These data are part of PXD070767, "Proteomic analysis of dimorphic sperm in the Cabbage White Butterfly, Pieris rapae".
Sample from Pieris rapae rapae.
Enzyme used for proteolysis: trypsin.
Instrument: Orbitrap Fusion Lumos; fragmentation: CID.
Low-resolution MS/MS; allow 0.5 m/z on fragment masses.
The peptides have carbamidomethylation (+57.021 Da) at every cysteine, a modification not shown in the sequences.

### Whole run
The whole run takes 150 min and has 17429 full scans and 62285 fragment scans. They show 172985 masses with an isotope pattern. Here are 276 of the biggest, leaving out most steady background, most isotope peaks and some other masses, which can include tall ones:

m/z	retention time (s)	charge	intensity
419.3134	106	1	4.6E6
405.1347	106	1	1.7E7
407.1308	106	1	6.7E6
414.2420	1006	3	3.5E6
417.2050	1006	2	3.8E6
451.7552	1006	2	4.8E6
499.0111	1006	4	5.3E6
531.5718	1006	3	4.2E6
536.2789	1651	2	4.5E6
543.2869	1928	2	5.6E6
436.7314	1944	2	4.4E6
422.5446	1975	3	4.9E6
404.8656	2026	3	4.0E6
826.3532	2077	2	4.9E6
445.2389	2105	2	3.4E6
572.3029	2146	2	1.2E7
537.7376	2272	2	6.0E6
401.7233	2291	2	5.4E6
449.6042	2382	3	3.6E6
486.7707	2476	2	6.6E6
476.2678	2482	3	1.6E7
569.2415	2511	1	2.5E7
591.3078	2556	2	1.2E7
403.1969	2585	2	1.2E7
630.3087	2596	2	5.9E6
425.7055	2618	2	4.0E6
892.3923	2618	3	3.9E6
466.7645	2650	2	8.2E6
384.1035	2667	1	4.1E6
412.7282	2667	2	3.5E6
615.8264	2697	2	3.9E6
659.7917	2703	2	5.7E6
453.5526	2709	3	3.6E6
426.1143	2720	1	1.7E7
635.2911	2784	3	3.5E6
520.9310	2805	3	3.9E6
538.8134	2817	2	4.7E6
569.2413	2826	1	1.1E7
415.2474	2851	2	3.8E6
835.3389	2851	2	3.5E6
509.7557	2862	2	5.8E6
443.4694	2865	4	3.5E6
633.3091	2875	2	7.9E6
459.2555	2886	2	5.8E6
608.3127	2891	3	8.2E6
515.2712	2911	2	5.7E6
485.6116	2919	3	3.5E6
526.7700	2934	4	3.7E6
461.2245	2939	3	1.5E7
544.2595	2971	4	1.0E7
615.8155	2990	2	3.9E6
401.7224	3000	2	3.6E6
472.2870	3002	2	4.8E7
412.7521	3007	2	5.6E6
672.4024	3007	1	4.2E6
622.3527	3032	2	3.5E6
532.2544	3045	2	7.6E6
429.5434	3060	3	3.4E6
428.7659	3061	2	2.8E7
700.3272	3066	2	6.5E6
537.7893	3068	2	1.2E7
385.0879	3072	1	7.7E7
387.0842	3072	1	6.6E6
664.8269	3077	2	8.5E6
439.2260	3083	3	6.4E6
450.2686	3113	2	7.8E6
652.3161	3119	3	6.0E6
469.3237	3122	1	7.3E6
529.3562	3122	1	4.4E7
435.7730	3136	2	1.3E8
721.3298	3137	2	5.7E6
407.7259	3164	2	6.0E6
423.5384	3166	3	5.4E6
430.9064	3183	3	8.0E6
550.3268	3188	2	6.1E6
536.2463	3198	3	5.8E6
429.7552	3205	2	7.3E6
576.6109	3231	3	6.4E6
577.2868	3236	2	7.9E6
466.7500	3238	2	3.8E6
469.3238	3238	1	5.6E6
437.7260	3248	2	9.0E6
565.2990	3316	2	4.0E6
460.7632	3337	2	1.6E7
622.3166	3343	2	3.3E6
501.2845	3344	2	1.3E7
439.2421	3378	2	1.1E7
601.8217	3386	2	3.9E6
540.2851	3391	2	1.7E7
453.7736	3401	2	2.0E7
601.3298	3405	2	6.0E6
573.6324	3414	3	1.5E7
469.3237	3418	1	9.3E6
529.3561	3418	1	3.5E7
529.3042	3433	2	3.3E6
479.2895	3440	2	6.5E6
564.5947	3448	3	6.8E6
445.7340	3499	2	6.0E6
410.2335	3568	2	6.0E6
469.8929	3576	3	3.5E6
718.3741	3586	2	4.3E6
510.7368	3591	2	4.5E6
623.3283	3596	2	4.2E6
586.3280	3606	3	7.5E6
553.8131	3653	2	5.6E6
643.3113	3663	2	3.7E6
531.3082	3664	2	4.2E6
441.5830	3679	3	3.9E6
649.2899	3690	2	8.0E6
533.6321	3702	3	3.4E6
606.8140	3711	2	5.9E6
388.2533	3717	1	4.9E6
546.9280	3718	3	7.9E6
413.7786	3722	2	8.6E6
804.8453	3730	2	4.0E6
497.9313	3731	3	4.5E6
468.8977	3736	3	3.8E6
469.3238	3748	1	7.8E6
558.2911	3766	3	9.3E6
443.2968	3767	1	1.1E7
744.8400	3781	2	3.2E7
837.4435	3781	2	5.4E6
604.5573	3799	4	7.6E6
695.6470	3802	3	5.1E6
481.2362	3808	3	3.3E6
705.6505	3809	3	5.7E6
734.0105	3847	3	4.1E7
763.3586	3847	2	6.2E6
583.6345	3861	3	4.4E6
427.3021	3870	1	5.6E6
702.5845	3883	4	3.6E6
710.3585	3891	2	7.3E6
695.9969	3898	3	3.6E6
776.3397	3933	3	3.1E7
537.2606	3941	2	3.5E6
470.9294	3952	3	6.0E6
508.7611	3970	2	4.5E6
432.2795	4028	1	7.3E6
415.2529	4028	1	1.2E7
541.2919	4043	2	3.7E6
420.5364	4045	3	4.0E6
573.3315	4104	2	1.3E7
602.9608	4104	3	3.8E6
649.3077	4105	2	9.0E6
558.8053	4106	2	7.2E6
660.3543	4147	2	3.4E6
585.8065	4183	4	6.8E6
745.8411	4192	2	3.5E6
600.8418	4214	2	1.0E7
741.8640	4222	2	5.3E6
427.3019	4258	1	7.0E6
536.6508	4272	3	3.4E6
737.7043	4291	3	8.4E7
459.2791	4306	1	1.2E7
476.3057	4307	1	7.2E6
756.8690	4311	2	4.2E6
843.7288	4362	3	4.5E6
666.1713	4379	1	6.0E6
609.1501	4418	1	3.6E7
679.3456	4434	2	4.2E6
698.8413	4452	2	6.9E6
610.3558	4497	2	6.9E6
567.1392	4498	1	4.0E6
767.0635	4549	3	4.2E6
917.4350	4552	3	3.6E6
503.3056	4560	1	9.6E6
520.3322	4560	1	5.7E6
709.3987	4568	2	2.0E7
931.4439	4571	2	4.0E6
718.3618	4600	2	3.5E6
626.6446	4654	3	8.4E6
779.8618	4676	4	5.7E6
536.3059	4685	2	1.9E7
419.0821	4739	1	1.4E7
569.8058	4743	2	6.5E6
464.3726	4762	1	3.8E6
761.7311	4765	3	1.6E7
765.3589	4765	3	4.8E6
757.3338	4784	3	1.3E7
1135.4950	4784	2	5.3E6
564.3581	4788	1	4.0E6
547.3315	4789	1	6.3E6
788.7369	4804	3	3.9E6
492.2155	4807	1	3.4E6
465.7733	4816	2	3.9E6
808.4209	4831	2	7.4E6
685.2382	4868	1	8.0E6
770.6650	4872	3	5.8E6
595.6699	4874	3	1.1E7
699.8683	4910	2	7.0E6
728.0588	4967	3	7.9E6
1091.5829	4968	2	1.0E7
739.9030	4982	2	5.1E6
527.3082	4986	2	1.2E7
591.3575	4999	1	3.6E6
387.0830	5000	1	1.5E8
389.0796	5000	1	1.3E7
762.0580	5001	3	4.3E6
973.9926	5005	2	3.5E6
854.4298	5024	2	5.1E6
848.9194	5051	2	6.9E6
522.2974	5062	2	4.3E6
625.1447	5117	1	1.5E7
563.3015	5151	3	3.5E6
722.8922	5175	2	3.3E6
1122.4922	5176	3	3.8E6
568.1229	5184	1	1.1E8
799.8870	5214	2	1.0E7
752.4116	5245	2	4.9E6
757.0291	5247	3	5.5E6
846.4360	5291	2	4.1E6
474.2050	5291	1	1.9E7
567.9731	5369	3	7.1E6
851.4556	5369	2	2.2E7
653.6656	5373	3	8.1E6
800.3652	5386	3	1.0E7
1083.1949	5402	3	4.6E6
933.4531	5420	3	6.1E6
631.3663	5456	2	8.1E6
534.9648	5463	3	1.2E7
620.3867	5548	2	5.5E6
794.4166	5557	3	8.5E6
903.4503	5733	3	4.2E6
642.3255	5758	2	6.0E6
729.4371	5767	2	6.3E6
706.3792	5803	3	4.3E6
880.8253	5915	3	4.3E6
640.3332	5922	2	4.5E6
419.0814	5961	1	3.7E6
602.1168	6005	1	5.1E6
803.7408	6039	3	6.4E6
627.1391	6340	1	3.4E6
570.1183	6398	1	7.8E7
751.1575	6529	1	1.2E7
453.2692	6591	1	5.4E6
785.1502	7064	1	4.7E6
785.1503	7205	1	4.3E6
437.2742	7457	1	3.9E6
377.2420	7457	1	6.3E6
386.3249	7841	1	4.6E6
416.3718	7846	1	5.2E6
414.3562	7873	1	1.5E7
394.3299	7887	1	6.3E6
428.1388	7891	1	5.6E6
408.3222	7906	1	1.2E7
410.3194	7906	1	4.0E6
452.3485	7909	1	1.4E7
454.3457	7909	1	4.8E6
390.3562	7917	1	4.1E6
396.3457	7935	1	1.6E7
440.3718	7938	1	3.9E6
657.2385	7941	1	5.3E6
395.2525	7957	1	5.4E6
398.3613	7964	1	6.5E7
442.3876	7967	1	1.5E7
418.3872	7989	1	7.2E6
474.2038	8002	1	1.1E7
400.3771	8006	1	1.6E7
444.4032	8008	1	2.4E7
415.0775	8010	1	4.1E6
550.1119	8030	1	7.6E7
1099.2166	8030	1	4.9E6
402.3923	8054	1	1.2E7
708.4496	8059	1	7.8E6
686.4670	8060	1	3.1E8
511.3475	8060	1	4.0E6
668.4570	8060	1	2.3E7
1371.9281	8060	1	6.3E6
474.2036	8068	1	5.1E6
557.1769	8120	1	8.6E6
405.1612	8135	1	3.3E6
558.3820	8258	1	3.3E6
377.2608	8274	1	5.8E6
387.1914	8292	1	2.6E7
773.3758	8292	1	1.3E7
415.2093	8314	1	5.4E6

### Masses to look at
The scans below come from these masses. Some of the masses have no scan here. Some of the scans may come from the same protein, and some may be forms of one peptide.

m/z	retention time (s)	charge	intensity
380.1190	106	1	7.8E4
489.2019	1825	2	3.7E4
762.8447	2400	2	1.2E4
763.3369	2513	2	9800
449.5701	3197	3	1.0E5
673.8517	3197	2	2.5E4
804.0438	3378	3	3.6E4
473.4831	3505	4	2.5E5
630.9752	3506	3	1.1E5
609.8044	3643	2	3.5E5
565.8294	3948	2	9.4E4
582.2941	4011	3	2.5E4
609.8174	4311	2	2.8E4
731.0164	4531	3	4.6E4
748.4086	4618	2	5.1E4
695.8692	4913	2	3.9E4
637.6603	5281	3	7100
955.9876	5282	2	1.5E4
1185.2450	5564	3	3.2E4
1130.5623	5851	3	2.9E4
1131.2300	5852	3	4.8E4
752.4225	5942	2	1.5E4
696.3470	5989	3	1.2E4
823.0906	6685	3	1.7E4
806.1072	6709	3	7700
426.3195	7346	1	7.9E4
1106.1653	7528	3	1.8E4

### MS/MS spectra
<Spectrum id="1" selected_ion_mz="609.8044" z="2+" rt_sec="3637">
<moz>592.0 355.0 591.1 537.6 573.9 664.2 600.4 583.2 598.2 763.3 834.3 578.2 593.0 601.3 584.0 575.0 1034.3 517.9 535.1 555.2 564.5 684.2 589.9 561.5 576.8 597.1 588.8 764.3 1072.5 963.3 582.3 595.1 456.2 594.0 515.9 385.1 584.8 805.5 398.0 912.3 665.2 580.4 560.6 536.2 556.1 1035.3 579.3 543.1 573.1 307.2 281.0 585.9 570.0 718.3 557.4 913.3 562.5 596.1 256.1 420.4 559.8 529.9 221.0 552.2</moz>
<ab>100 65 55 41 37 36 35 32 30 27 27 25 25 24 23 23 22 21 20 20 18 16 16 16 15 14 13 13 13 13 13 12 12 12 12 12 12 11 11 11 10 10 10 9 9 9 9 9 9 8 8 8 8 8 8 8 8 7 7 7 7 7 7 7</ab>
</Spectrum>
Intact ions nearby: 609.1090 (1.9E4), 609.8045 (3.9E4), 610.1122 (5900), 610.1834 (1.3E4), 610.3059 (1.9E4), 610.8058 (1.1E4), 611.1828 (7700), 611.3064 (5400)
Fragment ions: 535.1 is y4; 664.2 is y5 +E; 763.3 is y6 +V; 834.3 is y7 +A; 963.3 is y8 +E; 1034.3 is y9 +A; 517.9 is y9^2; 573.9 is y10^2 +L; 256.1 is b3 +ALA; 385.1 is b4 +E; 456.2 is b5 +A; 555.2 is b6 +V; 684.2 is b7 +E; 912.3 is b9 +DI; 1072.5 is b10 +C; 600.4 is precursor-18^2; 536.2 is y4 isotope; 556.1 is b6 isotope; 665.2 is y5 isotope; 764.3 is y6 isotope; 913.3 is b9 isotope; 1035.3 is y9 isotope
Peptide call: ALAEAVEDICK 99%

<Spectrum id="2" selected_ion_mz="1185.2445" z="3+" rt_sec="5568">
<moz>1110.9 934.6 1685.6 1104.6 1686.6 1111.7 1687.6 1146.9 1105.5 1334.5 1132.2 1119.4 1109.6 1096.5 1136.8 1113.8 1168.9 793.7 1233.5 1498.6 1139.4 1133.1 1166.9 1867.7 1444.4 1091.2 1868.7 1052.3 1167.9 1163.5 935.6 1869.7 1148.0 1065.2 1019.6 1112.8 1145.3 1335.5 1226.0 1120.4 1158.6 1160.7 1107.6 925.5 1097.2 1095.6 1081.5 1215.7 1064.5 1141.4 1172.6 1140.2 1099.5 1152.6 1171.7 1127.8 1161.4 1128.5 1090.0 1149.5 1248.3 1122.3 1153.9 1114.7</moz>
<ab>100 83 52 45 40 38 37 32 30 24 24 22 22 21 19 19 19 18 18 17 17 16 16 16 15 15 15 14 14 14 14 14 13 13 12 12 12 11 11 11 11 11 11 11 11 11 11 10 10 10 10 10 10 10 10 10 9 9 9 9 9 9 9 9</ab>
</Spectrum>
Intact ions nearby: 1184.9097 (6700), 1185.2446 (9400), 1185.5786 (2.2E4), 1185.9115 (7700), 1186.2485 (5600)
Fragment ions: 1104.6 is y9; 1233.5 is y10 +E; 1334.5 is y11 +T; 934.6 is y16^2; 1248.3 is y21^2; 1172.6 is b11; 1110.9 is b20^2; 1105.5 is y9 isotope; 1335.5 is y11 isotope
Peptide call: AVASCEQLAELN(deam)HYVPTTAYTEPLTEEFLKK 55%; alternatively anything else 45%

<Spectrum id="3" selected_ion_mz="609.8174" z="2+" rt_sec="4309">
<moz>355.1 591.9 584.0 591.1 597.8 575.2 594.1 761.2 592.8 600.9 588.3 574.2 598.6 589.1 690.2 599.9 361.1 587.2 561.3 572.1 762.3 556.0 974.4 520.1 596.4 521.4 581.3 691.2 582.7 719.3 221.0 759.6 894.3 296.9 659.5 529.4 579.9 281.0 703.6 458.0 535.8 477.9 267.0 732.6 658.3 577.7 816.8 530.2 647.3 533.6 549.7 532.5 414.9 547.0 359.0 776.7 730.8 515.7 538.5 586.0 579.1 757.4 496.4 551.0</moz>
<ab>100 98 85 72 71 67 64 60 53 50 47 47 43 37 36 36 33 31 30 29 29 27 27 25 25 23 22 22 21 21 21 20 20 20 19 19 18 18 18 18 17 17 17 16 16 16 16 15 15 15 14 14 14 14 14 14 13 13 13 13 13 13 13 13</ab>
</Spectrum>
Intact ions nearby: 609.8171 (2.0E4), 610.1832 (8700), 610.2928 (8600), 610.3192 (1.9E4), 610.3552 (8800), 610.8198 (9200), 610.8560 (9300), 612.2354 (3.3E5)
Fragment ions: 361.1 is y2 +WR; 561.3 is y4 +TV; 690.2 is y5 +E; 761.2 is y6 +A; 974.4 is y8 +NV; 359.0 is b3 +IMN; 658.3 is b6 +VAE; 600.9 is precursor-18^2; 762.3 is y6 isotope
Peptide call: IMNVAETVWR 90%

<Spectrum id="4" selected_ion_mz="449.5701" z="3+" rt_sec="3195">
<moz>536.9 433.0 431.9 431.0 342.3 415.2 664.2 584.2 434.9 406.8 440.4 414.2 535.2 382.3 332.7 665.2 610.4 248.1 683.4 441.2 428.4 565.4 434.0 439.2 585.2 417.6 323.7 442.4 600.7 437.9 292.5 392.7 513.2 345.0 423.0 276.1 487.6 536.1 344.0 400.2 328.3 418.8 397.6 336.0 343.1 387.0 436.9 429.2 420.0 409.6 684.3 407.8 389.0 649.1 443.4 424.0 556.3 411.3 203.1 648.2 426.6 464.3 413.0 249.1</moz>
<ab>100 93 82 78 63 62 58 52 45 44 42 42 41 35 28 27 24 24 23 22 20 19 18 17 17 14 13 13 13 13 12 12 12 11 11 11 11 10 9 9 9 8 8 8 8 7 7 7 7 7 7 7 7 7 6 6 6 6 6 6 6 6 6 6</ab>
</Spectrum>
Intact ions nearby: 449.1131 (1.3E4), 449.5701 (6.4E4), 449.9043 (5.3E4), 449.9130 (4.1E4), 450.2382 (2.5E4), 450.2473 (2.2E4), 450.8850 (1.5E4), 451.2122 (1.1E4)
Compared with scan 1, the neutral mass is about 128.09 Da heavier. Recurring here: scan 1's y4 and y5. Shifted by that mass: that scan's b4 to 513.2 (b5 here), b5 to 584.2 (b6 here), b6 to 683.4 (b7 here).
Fragment ions: 535.2 is y4; 664.2 is y5 +E; 332.7 is y5^2; 382.3 is y6^2 +V; 417.6 is y7^2 +A; 513.2 is b5; 584.2 is b6 +A; 292.5 is b6^2; 683.4 is b7 +V; 342.3 is b7^2; 406.8 is b8^2 +E; 464.3 is b9^2 +D; 600.7 is b11^2 or y11-18^2; 536.1 is y4 isotope; 585.2 is b6 isotope; 665.2 is y5 isotope; 684.3 is b7 isotope
Peptide call: KALAEAVEDICK 99%

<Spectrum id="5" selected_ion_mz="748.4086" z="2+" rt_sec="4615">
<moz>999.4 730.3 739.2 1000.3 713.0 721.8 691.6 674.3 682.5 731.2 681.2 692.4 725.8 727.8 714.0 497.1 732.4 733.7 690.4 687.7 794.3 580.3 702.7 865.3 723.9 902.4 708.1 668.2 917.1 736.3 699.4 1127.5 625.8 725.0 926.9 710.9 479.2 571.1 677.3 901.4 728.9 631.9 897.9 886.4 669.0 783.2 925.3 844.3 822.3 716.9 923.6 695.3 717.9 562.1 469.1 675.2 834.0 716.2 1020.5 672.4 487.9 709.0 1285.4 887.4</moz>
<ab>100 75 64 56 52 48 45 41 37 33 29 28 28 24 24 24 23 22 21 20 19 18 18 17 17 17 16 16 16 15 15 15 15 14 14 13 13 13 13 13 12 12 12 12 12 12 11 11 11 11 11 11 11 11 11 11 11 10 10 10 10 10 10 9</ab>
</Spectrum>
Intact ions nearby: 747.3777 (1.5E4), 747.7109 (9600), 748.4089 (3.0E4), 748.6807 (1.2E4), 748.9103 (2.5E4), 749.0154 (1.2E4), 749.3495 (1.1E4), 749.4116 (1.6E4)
Fragment ions: 674.3 is y6; 902.4 is y8 +LD; 999.4 is y9 +P; 1127.5 is y10 +Q; 1285.4 is y12 +GT; 691.6 is y13^2 +P; 497.1 is b5; 822.3 is b8 +PLD; 479.2 is b5-18; 469.1 is a5; 739.2 is precursor-18^2; 675.2 is y6 isotope; 1000.3 is y9 isotope
Peptide call: LPGTQPLDALESVR 90%

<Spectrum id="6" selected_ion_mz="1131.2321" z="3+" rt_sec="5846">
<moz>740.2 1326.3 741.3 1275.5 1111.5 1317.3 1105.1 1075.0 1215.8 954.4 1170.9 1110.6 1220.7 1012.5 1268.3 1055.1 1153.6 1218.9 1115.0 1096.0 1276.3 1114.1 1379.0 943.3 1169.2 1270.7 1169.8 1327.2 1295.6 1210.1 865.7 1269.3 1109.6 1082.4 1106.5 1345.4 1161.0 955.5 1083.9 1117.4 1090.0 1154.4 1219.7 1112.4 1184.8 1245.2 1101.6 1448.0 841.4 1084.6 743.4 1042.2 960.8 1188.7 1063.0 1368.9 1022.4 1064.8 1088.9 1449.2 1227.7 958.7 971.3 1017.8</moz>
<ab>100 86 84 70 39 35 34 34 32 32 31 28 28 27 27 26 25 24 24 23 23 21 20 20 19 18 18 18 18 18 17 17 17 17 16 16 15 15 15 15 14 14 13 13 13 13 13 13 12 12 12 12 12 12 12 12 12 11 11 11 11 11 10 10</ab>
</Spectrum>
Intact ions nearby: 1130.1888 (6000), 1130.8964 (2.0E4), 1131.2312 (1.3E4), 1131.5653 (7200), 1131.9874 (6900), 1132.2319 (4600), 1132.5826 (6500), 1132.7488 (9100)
Fragment ions: 841.4 is y7; 954.4 is y8 +I; 1111.5 is y20^2; 1012.5 is b20^2; 1063.0 is b21^2 +T; 1169.2 is b23^2 +LV; 1275.5 is b25^2 +VI; 740.2 is y6 or b8; 955.5 is y8 isotope
Peptide call: AQNPSGQGIVESVQCNPADATLVVITGPYTFR isolated at M+2 55%; alternatively anything else 45%

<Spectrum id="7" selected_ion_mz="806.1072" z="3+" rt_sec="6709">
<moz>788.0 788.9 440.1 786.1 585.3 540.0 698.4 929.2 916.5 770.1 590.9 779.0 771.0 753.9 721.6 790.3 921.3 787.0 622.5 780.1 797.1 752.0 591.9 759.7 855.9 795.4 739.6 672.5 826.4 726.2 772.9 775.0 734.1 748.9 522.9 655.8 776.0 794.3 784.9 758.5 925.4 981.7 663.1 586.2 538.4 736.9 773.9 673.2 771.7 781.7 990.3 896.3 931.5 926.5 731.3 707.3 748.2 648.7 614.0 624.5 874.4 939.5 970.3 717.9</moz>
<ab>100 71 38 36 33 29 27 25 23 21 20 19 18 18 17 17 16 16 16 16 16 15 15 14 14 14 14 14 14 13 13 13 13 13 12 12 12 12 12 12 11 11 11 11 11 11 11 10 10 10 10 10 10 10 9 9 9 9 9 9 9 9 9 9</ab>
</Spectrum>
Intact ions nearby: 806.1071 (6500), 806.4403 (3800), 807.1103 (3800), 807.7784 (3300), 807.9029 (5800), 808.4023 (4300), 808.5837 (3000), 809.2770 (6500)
Fragment ions: 585.3 is y5; 698.4 is y6 +L; 826.4 is y7 +Q; 925.4 is y8 +V; 929.2 is y19^2; 707.3 is b6; 921.3 is b8 +IT; 916.5 is b19^2; 586.2 is y5 isotope
Peptide call: SDLMLFITGGAGGVTAVQLPLLDK 90%

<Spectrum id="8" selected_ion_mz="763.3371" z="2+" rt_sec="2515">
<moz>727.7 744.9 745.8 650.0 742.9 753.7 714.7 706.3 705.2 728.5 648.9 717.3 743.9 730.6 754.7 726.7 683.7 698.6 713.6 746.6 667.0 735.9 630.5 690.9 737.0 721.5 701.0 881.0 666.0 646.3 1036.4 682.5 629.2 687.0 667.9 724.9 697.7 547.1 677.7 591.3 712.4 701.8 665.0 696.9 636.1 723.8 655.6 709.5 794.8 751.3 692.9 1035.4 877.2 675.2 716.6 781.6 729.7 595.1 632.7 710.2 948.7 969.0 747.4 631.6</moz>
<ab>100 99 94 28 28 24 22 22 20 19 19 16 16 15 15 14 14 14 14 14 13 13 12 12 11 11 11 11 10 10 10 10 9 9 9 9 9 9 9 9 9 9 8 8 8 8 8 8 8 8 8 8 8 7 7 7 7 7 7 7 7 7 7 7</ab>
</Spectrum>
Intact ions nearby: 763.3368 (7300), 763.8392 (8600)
Fragment ions: 547.1 is y5; 646.3 is y6 +V; 717.3 is y7 +A; 1035.4 is y10 +SAC
Peptide call: TNQFSACAVNNN(deam)GK 55%; alternatively TNQFSACAVNN(deam)NGK 15%; alternatively TNQFSACAVN(deam)NNGK 10%; alternatively anything else 20%

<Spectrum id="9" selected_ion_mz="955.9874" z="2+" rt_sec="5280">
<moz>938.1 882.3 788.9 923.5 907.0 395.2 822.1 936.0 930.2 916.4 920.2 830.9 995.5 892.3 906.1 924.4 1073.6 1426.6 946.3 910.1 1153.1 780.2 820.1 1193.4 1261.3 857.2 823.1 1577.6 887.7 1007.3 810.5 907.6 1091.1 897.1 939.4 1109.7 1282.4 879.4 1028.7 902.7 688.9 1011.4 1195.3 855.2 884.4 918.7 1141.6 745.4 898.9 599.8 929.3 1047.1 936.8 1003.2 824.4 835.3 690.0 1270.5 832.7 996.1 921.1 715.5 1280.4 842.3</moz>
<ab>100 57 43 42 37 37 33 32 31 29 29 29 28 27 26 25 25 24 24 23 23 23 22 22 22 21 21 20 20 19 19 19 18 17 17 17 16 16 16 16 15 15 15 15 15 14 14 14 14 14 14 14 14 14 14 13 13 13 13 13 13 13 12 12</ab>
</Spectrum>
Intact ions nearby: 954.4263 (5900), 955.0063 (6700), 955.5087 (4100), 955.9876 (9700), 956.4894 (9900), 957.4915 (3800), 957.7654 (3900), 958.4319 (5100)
Fragment ions: 395.2 is y3 +FTK; 882.3 is y8; 995.5 is y9 +L; 1282.4 is y12 +SSI; 1426.6 is y14 +GS; 916.4 is b10; 1011.4 is b11-18
Peptide call: DAINAGSSSILTAESVFTK 90%

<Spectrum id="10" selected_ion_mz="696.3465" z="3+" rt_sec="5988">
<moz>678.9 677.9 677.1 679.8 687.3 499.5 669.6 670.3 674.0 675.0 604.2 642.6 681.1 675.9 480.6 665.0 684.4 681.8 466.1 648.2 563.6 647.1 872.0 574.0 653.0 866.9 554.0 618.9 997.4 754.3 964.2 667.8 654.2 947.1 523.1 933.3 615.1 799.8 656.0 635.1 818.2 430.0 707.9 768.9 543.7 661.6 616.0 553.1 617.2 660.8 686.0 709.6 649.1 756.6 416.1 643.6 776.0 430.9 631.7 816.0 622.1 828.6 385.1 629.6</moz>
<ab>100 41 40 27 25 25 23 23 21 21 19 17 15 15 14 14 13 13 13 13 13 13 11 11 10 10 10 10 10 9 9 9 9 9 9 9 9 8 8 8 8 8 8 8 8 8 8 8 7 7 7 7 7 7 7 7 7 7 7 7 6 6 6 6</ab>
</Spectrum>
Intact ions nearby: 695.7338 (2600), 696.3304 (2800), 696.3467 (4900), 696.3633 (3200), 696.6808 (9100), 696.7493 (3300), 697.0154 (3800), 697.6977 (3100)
Fragment ions: no ion series assigned
Peptide call: no confident match

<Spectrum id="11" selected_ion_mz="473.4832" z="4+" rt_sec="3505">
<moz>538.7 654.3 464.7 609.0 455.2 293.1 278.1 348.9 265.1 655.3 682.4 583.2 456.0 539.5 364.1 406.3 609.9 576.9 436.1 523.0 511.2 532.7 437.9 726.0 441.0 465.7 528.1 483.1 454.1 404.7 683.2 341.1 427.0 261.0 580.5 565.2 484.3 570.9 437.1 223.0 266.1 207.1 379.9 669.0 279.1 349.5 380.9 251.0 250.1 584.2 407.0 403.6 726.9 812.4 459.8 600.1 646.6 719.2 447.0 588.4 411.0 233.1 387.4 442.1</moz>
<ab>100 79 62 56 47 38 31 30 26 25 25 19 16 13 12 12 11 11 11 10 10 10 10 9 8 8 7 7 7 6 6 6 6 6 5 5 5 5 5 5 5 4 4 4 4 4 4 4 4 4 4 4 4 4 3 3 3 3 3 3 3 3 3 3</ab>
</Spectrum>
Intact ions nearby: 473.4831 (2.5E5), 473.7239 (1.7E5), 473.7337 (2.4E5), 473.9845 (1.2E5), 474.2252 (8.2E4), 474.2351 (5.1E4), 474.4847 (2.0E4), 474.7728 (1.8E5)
Fragment ions: 341.1 is y3 +GHK; 454.1 is y4 +I; 654.3 is y6 +VT; 404.7 is y8^2 +PG; 523.0 is y10^2 +VH; 348.9 is y10^3; 609.0 is y12^2 +GD; 406.3 is y12^3; 682.4 is y13^2 +F; 455.2 is y13^3; 726.0 is y14^2 +S; 538.7 is y15^3 +Y; 278.1 is b2 +YN; 441.0 is b3 +Y; 528.1 is b4 +S; 436.1 is y4-18; 261.0 is b2-17; 511.2 is b4-17; 250.1 is a2; 442.1 is b3 isotope; 655.3 is y6 isotope
Peptide call: YNYSFGDVHPGVTIGHK 99%

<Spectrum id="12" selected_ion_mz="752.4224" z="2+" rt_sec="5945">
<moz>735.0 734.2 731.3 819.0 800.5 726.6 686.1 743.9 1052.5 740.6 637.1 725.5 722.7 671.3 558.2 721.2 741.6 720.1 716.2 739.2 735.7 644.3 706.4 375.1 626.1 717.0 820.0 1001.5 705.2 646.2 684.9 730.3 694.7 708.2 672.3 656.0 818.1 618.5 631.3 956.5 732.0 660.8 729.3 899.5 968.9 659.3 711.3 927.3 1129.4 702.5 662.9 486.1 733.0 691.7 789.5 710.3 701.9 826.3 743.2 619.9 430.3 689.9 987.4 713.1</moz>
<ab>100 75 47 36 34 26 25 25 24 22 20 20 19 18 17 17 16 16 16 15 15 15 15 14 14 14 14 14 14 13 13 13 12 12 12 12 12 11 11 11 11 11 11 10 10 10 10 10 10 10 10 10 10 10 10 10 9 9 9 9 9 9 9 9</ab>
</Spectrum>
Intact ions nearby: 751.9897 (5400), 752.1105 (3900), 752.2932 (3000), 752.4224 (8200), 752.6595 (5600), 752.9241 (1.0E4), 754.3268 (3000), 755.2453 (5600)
Fragment ions: 430.3 is y4; 558.2 is y5 +Q; 671.3 is y6 +I; 800.5 is y7 +E; 899.5 is y8 +V; 1129.4 is y10 +ET; 375.1 is b3 +NFL; 486.1 is b4-18; 743.2 is precursor-18^2
Peptide call: NFLETVEIQIGLK 90%

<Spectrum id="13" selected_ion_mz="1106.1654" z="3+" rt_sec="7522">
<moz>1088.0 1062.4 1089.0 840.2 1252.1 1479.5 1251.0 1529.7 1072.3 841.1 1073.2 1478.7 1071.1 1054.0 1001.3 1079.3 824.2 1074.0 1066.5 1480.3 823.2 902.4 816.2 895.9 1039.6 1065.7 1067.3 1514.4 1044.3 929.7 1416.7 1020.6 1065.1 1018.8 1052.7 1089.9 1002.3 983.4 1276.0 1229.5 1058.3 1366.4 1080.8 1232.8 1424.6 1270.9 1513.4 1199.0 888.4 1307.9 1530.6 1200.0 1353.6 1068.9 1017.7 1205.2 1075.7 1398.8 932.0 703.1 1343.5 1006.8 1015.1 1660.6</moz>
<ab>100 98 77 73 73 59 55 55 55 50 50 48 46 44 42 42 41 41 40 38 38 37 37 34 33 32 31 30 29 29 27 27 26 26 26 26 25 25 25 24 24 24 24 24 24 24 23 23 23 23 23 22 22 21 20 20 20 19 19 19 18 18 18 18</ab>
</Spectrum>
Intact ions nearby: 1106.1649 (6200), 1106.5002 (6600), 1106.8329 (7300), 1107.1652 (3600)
Fragment ions: 703.1 is y6; 816.2 is y7 +L; 1001.3 is y9 +NA; 1072.3 is y10 +A; 1343.5 is y13 +DGV; 1068.9 is y20^2; 1366.4 is b12; 1513.4 is b13 +F; 1660.6 is b14 +F; 1251.0 is b23^2; 1307.9 is b24^2 +L; 1478.7 is b27^2 +DNL; 983.4 is y9-18; 1199.0 is y22-18^2; 902.4 is y17^2 or b8; 1002.3 is y9 isotope
Peptide call: VCPETESVYDDAFFEALDGVANALDNLDAR 90%

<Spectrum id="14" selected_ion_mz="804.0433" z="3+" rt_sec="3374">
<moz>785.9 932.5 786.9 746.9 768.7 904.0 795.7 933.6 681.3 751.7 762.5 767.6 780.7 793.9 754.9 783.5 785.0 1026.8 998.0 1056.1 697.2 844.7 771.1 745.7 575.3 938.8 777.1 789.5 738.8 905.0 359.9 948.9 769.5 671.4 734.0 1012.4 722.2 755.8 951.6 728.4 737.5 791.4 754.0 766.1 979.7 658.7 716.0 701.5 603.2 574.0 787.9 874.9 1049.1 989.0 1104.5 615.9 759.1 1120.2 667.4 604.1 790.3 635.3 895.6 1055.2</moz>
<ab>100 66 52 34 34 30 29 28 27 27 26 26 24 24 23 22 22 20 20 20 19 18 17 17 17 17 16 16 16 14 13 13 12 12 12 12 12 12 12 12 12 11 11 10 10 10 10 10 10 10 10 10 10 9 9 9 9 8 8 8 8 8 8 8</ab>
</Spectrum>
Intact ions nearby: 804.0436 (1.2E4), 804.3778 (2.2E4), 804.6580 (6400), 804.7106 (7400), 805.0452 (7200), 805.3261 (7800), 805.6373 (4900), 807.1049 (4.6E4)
Fragment ions: 789.5 is y14^2; 904.0 is y17^2 +GGD; 932.5 is y18^2 +G; 998.0 is y19^2 +M; 746.9 is y22^3 +GAD; 574.0 is b13^2; 681.3 is y6 or y12^2
Peptide call: ATGADMGGGDSEPDEPLEPKPALR 90%

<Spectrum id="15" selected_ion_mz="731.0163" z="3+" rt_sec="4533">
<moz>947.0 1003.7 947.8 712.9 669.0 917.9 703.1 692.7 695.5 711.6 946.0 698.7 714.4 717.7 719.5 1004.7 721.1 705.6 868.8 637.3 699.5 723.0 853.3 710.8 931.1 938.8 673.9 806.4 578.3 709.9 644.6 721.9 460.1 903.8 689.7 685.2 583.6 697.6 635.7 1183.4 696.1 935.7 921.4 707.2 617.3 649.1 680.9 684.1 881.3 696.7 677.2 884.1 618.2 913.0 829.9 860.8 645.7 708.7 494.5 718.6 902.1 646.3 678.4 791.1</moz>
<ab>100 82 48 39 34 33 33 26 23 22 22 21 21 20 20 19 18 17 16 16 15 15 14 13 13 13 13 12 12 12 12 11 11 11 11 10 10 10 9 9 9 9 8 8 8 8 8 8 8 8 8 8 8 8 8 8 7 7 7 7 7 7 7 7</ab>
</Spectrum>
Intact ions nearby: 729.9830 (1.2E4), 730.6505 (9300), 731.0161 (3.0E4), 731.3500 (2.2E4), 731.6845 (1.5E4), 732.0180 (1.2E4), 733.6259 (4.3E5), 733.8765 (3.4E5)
Fragment ions: 646.3 is y5; 806.4 is y6 +C; 921.4 is y7 +D; 1183.4 is y9 +FD; 947.0 is y15^2; 1003.7 is y16^2 +I; 578.3 is b10^2; 635.7 is b11^2 +D; 829.9 is b14^2 +DCI
Peptide call: NAINDRPLNFDDCITWAR 99%

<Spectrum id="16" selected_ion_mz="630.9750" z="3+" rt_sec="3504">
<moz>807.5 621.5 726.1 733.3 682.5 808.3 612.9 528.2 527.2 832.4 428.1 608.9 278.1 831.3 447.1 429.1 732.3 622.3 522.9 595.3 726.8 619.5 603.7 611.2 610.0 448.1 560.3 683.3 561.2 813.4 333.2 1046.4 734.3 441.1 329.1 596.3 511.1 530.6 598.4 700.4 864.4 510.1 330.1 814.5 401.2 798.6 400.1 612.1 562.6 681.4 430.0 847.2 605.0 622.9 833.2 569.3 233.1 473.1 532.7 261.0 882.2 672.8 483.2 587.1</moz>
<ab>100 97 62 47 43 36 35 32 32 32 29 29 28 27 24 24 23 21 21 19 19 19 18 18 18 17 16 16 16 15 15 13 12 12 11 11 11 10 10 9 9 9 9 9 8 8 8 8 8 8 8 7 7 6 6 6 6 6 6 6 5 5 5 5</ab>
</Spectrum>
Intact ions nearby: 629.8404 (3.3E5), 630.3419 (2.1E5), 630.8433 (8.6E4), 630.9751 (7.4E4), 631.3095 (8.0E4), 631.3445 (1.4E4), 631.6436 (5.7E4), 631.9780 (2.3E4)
Same neutral mass as scan 11, in a different charge state and at about the same time. The peaks in common include scan 11's b2, b3, b4, y10^2, y12^2, y13^2 and y14^2.
Fragment ions: 473.1 is y9^2; 522.9 is y10^2 +V; 608.9 is y12^2 +GD; 682.5 is y13^2 +F; 726.1 is y14^2 +S; 807.5 is y15^2 +Y; 278.1 is b2 +YN; 441.1 is b3 +Y; 528.2 is b4 +S; 732.3 is b6 +FG; 847.2 is b7 +D; 619.5 is b11^2; 798.6 is y15-18^2; 261.0 is b2-17; 510.1 is b4-18; 511.1 is b4-17
Peptide call: YNYSFGDVHPGVTIGHK 99%

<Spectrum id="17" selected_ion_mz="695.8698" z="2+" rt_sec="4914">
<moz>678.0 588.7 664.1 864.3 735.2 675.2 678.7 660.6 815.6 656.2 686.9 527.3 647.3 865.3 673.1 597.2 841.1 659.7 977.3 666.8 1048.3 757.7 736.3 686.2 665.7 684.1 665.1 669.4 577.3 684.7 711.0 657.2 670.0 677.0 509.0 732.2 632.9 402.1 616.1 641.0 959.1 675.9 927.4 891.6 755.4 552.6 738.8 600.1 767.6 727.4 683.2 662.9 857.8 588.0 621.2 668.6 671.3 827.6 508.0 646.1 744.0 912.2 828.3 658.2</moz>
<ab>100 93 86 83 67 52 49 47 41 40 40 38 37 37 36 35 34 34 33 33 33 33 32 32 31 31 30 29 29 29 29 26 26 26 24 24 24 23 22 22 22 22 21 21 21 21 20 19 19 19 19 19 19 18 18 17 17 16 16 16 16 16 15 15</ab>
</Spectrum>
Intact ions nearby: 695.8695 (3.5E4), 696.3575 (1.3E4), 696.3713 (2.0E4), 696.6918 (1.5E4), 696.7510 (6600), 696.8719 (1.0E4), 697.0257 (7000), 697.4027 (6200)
Fragment ions: 402.1 is y3 +NIR; 664.1 is y5 +DF; 735.2 is y6 +A; 864.3 is y7 +E; 977.3 is y8 +L; 1048.3 is y9 +A; 588.7 is y10^2 +Q; 527.3 is b5; 656.2 is b6 +E; 727.4 is b7 +A; 686.9 is precursor-18^2; 665.1 is y5 isotope; 736.3 is y6 isotope; 865.3 is y7 isotope
Peptide call: TLQALEADFNIR 99%

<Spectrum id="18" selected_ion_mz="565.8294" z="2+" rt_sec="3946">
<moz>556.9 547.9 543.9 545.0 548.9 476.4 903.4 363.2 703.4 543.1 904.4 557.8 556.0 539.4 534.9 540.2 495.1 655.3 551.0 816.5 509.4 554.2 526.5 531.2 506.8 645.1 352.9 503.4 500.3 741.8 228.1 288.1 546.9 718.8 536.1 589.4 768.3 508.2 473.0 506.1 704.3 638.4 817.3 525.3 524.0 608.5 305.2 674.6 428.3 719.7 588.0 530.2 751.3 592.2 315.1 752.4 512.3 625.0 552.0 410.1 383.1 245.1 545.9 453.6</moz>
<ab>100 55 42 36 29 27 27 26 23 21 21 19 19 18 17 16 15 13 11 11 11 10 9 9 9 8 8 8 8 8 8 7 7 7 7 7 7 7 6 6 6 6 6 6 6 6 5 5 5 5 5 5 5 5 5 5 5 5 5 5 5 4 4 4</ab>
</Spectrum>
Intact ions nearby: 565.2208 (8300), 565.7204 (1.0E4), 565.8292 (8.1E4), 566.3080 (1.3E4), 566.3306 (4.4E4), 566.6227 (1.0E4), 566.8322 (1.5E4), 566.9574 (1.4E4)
Fragment ions: 363.2 is y3 +STR; 476.4 is y4 +L; 589.4 is y5 +L; 703.4 is y6 +N; 816.5 is y7 +I; 903.4 is y8 +S; 509.4 is y9^2 +N; 228.1 is b2 +IN; 315.1 is b3 +S; 428.3 is b4 +I; 655.3 is b6 +NL; 768.3 is b7 +L; 410.1 is b4-18; 525.3 is b5-17; 638.4 is b6-17; 751.3 is b7-17; 556.9 is precursor-18^2; 704.3 is y6 isotope
Peptide call: INSINLLSTR 99%

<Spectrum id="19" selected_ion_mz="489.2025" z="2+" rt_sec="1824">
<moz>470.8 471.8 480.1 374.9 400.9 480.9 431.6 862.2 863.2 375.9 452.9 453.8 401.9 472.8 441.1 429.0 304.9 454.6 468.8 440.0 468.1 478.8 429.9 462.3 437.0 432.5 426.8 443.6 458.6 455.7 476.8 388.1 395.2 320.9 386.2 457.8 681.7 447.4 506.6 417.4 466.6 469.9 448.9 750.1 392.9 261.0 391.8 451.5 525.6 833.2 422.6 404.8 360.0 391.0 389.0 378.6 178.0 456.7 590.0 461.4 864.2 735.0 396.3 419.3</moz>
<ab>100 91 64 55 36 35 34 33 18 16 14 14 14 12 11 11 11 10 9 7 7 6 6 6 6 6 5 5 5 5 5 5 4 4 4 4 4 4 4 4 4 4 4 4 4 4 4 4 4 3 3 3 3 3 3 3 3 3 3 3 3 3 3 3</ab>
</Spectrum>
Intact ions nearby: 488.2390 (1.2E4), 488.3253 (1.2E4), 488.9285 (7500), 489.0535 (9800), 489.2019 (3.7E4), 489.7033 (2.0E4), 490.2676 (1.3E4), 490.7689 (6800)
Fragment ions: 388.1 is b3 +KVC; 862.2 is b7; 431.6 is b7^2; 480.1 is precursor-18^2; 863.2 is b7 isotope
Peptide call: KVCCGPCP 90%

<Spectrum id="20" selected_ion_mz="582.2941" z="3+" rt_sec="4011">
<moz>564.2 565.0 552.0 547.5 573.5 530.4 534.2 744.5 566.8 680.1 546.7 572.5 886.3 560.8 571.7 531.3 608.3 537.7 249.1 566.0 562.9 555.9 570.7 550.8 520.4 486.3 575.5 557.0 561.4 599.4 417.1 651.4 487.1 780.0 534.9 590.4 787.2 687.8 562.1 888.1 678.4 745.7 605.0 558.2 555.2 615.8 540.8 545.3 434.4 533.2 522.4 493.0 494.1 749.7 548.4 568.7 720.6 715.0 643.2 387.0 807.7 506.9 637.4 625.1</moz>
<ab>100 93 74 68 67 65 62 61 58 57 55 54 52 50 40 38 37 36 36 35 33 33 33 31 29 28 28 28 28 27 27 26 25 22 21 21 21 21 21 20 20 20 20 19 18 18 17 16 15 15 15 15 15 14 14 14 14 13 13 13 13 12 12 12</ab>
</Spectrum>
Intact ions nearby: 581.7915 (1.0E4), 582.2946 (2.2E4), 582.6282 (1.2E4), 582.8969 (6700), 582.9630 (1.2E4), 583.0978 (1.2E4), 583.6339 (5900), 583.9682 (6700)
Fragment ions: 417.1 is y3 +EIR; 530.4 is y4 +I; 643.2 is y5 +I; 522.4 is y8^2 +DRE; 680.1 is y11^2 +EDA; 744.5 is y12^2 +E; 552.0 is b10^2; 608.3 is b11^2 +I; 387.0 is b4 or y6^2
Peptide call: GSIEEDADREIIEIR 99%

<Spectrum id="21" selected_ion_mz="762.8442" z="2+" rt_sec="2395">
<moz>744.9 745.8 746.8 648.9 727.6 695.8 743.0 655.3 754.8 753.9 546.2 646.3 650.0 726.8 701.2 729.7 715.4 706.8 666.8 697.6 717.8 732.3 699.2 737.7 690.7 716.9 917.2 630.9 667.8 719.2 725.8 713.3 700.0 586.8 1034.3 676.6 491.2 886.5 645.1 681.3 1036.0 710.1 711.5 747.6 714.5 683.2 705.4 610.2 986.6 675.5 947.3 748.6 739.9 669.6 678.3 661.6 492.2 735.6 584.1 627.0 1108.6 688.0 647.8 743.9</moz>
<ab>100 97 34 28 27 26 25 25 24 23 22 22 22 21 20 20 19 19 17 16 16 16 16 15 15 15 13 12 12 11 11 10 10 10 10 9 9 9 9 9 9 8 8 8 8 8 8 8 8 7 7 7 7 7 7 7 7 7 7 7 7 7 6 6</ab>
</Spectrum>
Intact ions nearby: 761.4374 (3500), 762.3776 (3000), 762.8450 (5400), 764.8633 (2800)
Fragment ions: 546.2 is y5; 947.3 is y9; 1034.3 is y10 +S; 655.3 is y12^2 +QF; 491.2 is b4; 753.9 is precursor-18^2
Peptide call: TNQFSACAVNNNGK 99%

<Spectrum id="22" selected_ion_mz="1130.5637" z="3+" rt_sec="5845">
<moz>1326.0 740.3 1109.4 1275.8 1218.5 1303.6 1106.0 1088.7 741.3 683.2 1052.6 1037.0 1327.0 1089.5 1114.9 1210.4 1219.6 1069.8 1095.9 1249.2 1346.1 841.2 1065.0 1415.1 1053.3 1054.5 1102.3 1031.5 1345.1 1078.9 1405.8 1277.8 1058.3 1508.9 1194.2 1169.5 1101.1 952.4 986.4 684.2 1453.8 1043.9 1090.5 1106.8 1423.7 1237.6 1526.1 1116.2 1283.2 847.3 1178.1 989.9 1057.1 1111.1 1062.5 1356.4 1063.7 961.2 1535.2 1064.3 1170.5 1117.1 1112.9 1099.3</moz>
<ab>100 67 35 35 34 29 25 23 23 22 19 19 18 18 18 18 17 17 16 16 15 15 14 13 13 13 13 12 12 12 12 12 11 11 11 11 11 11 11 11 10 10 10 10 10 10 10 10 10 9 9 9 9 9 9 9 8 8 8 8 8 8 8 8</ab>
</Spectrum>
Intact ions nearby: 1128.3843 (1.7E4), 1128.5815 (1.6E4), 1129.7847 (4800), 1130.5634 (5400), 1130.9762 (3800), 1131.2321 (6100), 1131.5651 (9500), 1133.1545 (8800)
Fragment ions: 740.3 is y6; 841.2 is y7 +T; 952.4 is b10; 1218.5 is b24^2; 683.2 is y5 or b7; 1326.0 is y24^2 or b26^2; 741.3 is y6 isotope
Peptide call: AQNPSGQGIVESVQCNPADATLVVITGPYTFR 90%

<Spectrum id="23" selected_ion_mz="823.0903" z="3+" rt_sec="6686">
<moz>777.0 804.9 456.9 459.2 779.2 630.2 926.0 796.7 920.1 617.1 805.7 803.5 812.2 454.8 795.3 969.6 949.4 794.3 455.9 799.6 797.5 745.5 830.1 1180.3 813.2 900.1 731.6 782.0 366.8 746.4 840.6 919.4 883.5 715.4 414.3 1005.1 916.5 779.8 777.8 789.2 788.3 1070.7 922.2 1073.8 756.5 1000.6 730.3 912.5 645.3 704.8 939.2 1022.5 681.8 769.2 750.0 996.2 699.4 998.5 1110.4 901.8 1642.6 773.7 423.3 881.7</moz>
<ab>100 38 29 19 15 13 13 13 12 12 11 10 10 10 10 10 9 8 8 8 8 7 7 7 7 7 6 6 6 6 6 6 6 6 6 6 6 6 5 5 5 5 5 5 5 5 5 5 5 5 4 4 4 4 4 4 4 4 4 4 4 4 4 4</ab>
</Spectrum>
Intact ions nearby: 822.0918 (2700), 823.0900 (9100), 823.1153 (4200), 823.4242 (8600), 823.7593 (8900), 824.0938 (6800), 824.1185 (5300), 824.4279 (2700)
Fragment ions: 459.2 is y4; 617.1 is y6 +SA; 730.3 is y7 +I; 414.3 is y8^2 +P; 645.3 is b6; 1073.8 is b10; 756.5 is b14^2; 926.0 is b17^2 +EPI; 969.6 is b18^2 +S; 1005.1 is b19^2 +A; 699.4 is b7-17; 630.2 is b12-18^2; 996.2 is b19-18^2; 812.2 is b15-18^2 or b8-17
Peptide call: NGFVNLALPFFGFSEPISAPTNK 90%

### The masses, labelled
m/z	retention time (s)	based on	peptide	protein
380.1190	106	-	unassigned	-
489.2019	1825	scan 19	KVCCGPCP	DUF4776 domain-containing protein (A0A9P0U2I8)
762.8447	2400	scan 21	TNQFSACAVNNNGK	Cilia- and flagella-associated protein 57 (A0A9P0TLX8)
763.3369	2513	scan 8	TNQFSACAVNNN(deam)GK (site uncertain)	Cilia- and flagella-associated protein 57 (A0A9P0TLX8)
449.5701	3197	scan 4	KALAEAVEDICK	a variant or close relative of DUF4776 domain-containing protein (A0A9P0U2I8)
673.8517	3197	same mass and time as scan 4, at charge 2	KALAEAVEDICK	a variant or close relative of DUF4776 domain-containing protein (A0A9P0U2I8)
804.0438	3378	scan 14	ATGADMGGGDSEPDEPLEPKPALR	DUF4776 domain-containing protein (A0A9P0U2I8)
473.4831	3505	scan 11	YNYSFGDVHPGVTIGHK	DUF4776 domain-containing protein (A0A9P0U2I8)
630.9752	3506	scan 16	YNYSFGDVHPGVTIGHK	DUF4776 domain-containing protein (A0A9P0U2I8)
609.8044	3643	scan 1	ALAEAVEDICK	a variant or close relative of DUF4776 domain-containing protein (A0A9P0U2I8)
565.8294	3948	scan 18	INSINLLSTR	Cilia- and flagella-associated protein 57 (A0A9P0TLX8)
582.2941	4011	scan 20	GSIEEDADREIIEIR	Cilia- and flagella-associated protein 57 (A0A9P0TLX8)
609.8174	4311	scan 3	IMNVAETVWR	Cilia- and flagella-associated protein 57 (A0A9P0TLX8)
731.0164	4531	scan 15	NAINDRPLNFDDCITWAR	E1 ubiquitin-activating enzyme (A0A9P0TGA0)
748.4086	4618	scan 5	LPGTQPLDALESVR	E1 ubiquitin-activating enzyme (A0A9P0TGA0)
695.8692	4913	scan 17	TLQALEADFNIR	Cilia- and flagella-associated protein 57 (A0A9P0TLX8)
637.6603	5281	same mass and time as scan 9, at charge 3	DAINAGSSSILTAESVFTK	Dolichyl-diphosphooligosaccharide--protein glycosyltransferase subunit 1 (A0A821ST79)
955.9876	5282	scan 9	DAINAGSSSILTAESVFTK	Dolichyl-diphosphooligosaccharide--protein glycosyltransferase subunit 1 (A0A821ST79)
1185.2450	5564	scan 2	AVASCEQLAELN(deam)HYVPTTAYTEPLTEEFLKK (uncertain)	E1 ubiquitin-activating enzyme (A0A9P0TGA0), if the peptide is right
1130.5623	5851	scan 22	AQNPSGQGIVESVQCNPADATLVVITGPYTFR	Cilia- and flagella-associated protein 57 (A0A9P0TLX8)
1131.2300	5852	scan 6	AQNPSGQGIVESVQCNPADATLVVITGPYTFR isolated at M+2 (uncertain)	Cilia- and flagella-associated protein 57 (A0A9P0TLX8), if the peptide is right
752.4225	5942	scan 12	NFLETVEIQIGLK	Large ribosomal subunit protein uL1 (A0A9P0T6J9)
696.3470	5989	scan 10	unassigned	-
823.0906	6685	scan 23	NGFVNLALPFFGFSEPISAPTNK	E1 ubiquitin-activating enzyme (A0A9P0TGA0)
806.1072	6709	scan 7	SDLMLFITGGAGGVTAVQLPLLDK	Cilia- and flagella-associated protein 57 (A0A9P0TLX8)
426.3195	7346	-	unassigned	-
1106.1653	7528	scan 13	VCPETESVYDDAFFEALDGVANALDNLDAR	E1 ubiquitin-activating enzyme (A0A9P0TGA0)

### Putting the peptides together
- Scans 1, 4, 11, 14, 16 and 19: 5 peptides of DUF4776 domain-containing protein (PIBRA_LOCUS13695, A0A9P0U2I8, Pieris brassicae) or of its close relatives.
- Scans 3, 7, 8, 17, 18, 20, 21 and 22: 7 peptides of Cilia- and flagella-associated protein 57 (PIBRA_LOCUS7729, A0A9P0TLX8, Pieris brassicae). These scans cover residues 154-195, 558-571, 609-632, 702-711, 780-791 and 865-879 of its 1245 residues. Scan 6 may belong here too.
- Scans 5, 13, 15 and 23: 4 peptides of E1 ubiquitin-activating enzyme (PIBRA_LOCUS5109, A0A9P0TGA0, Pieris brassicae). These scans cover residues 545-574, 672-703 and 916-938 of its 1044 residues. Scan 2 may belong here too.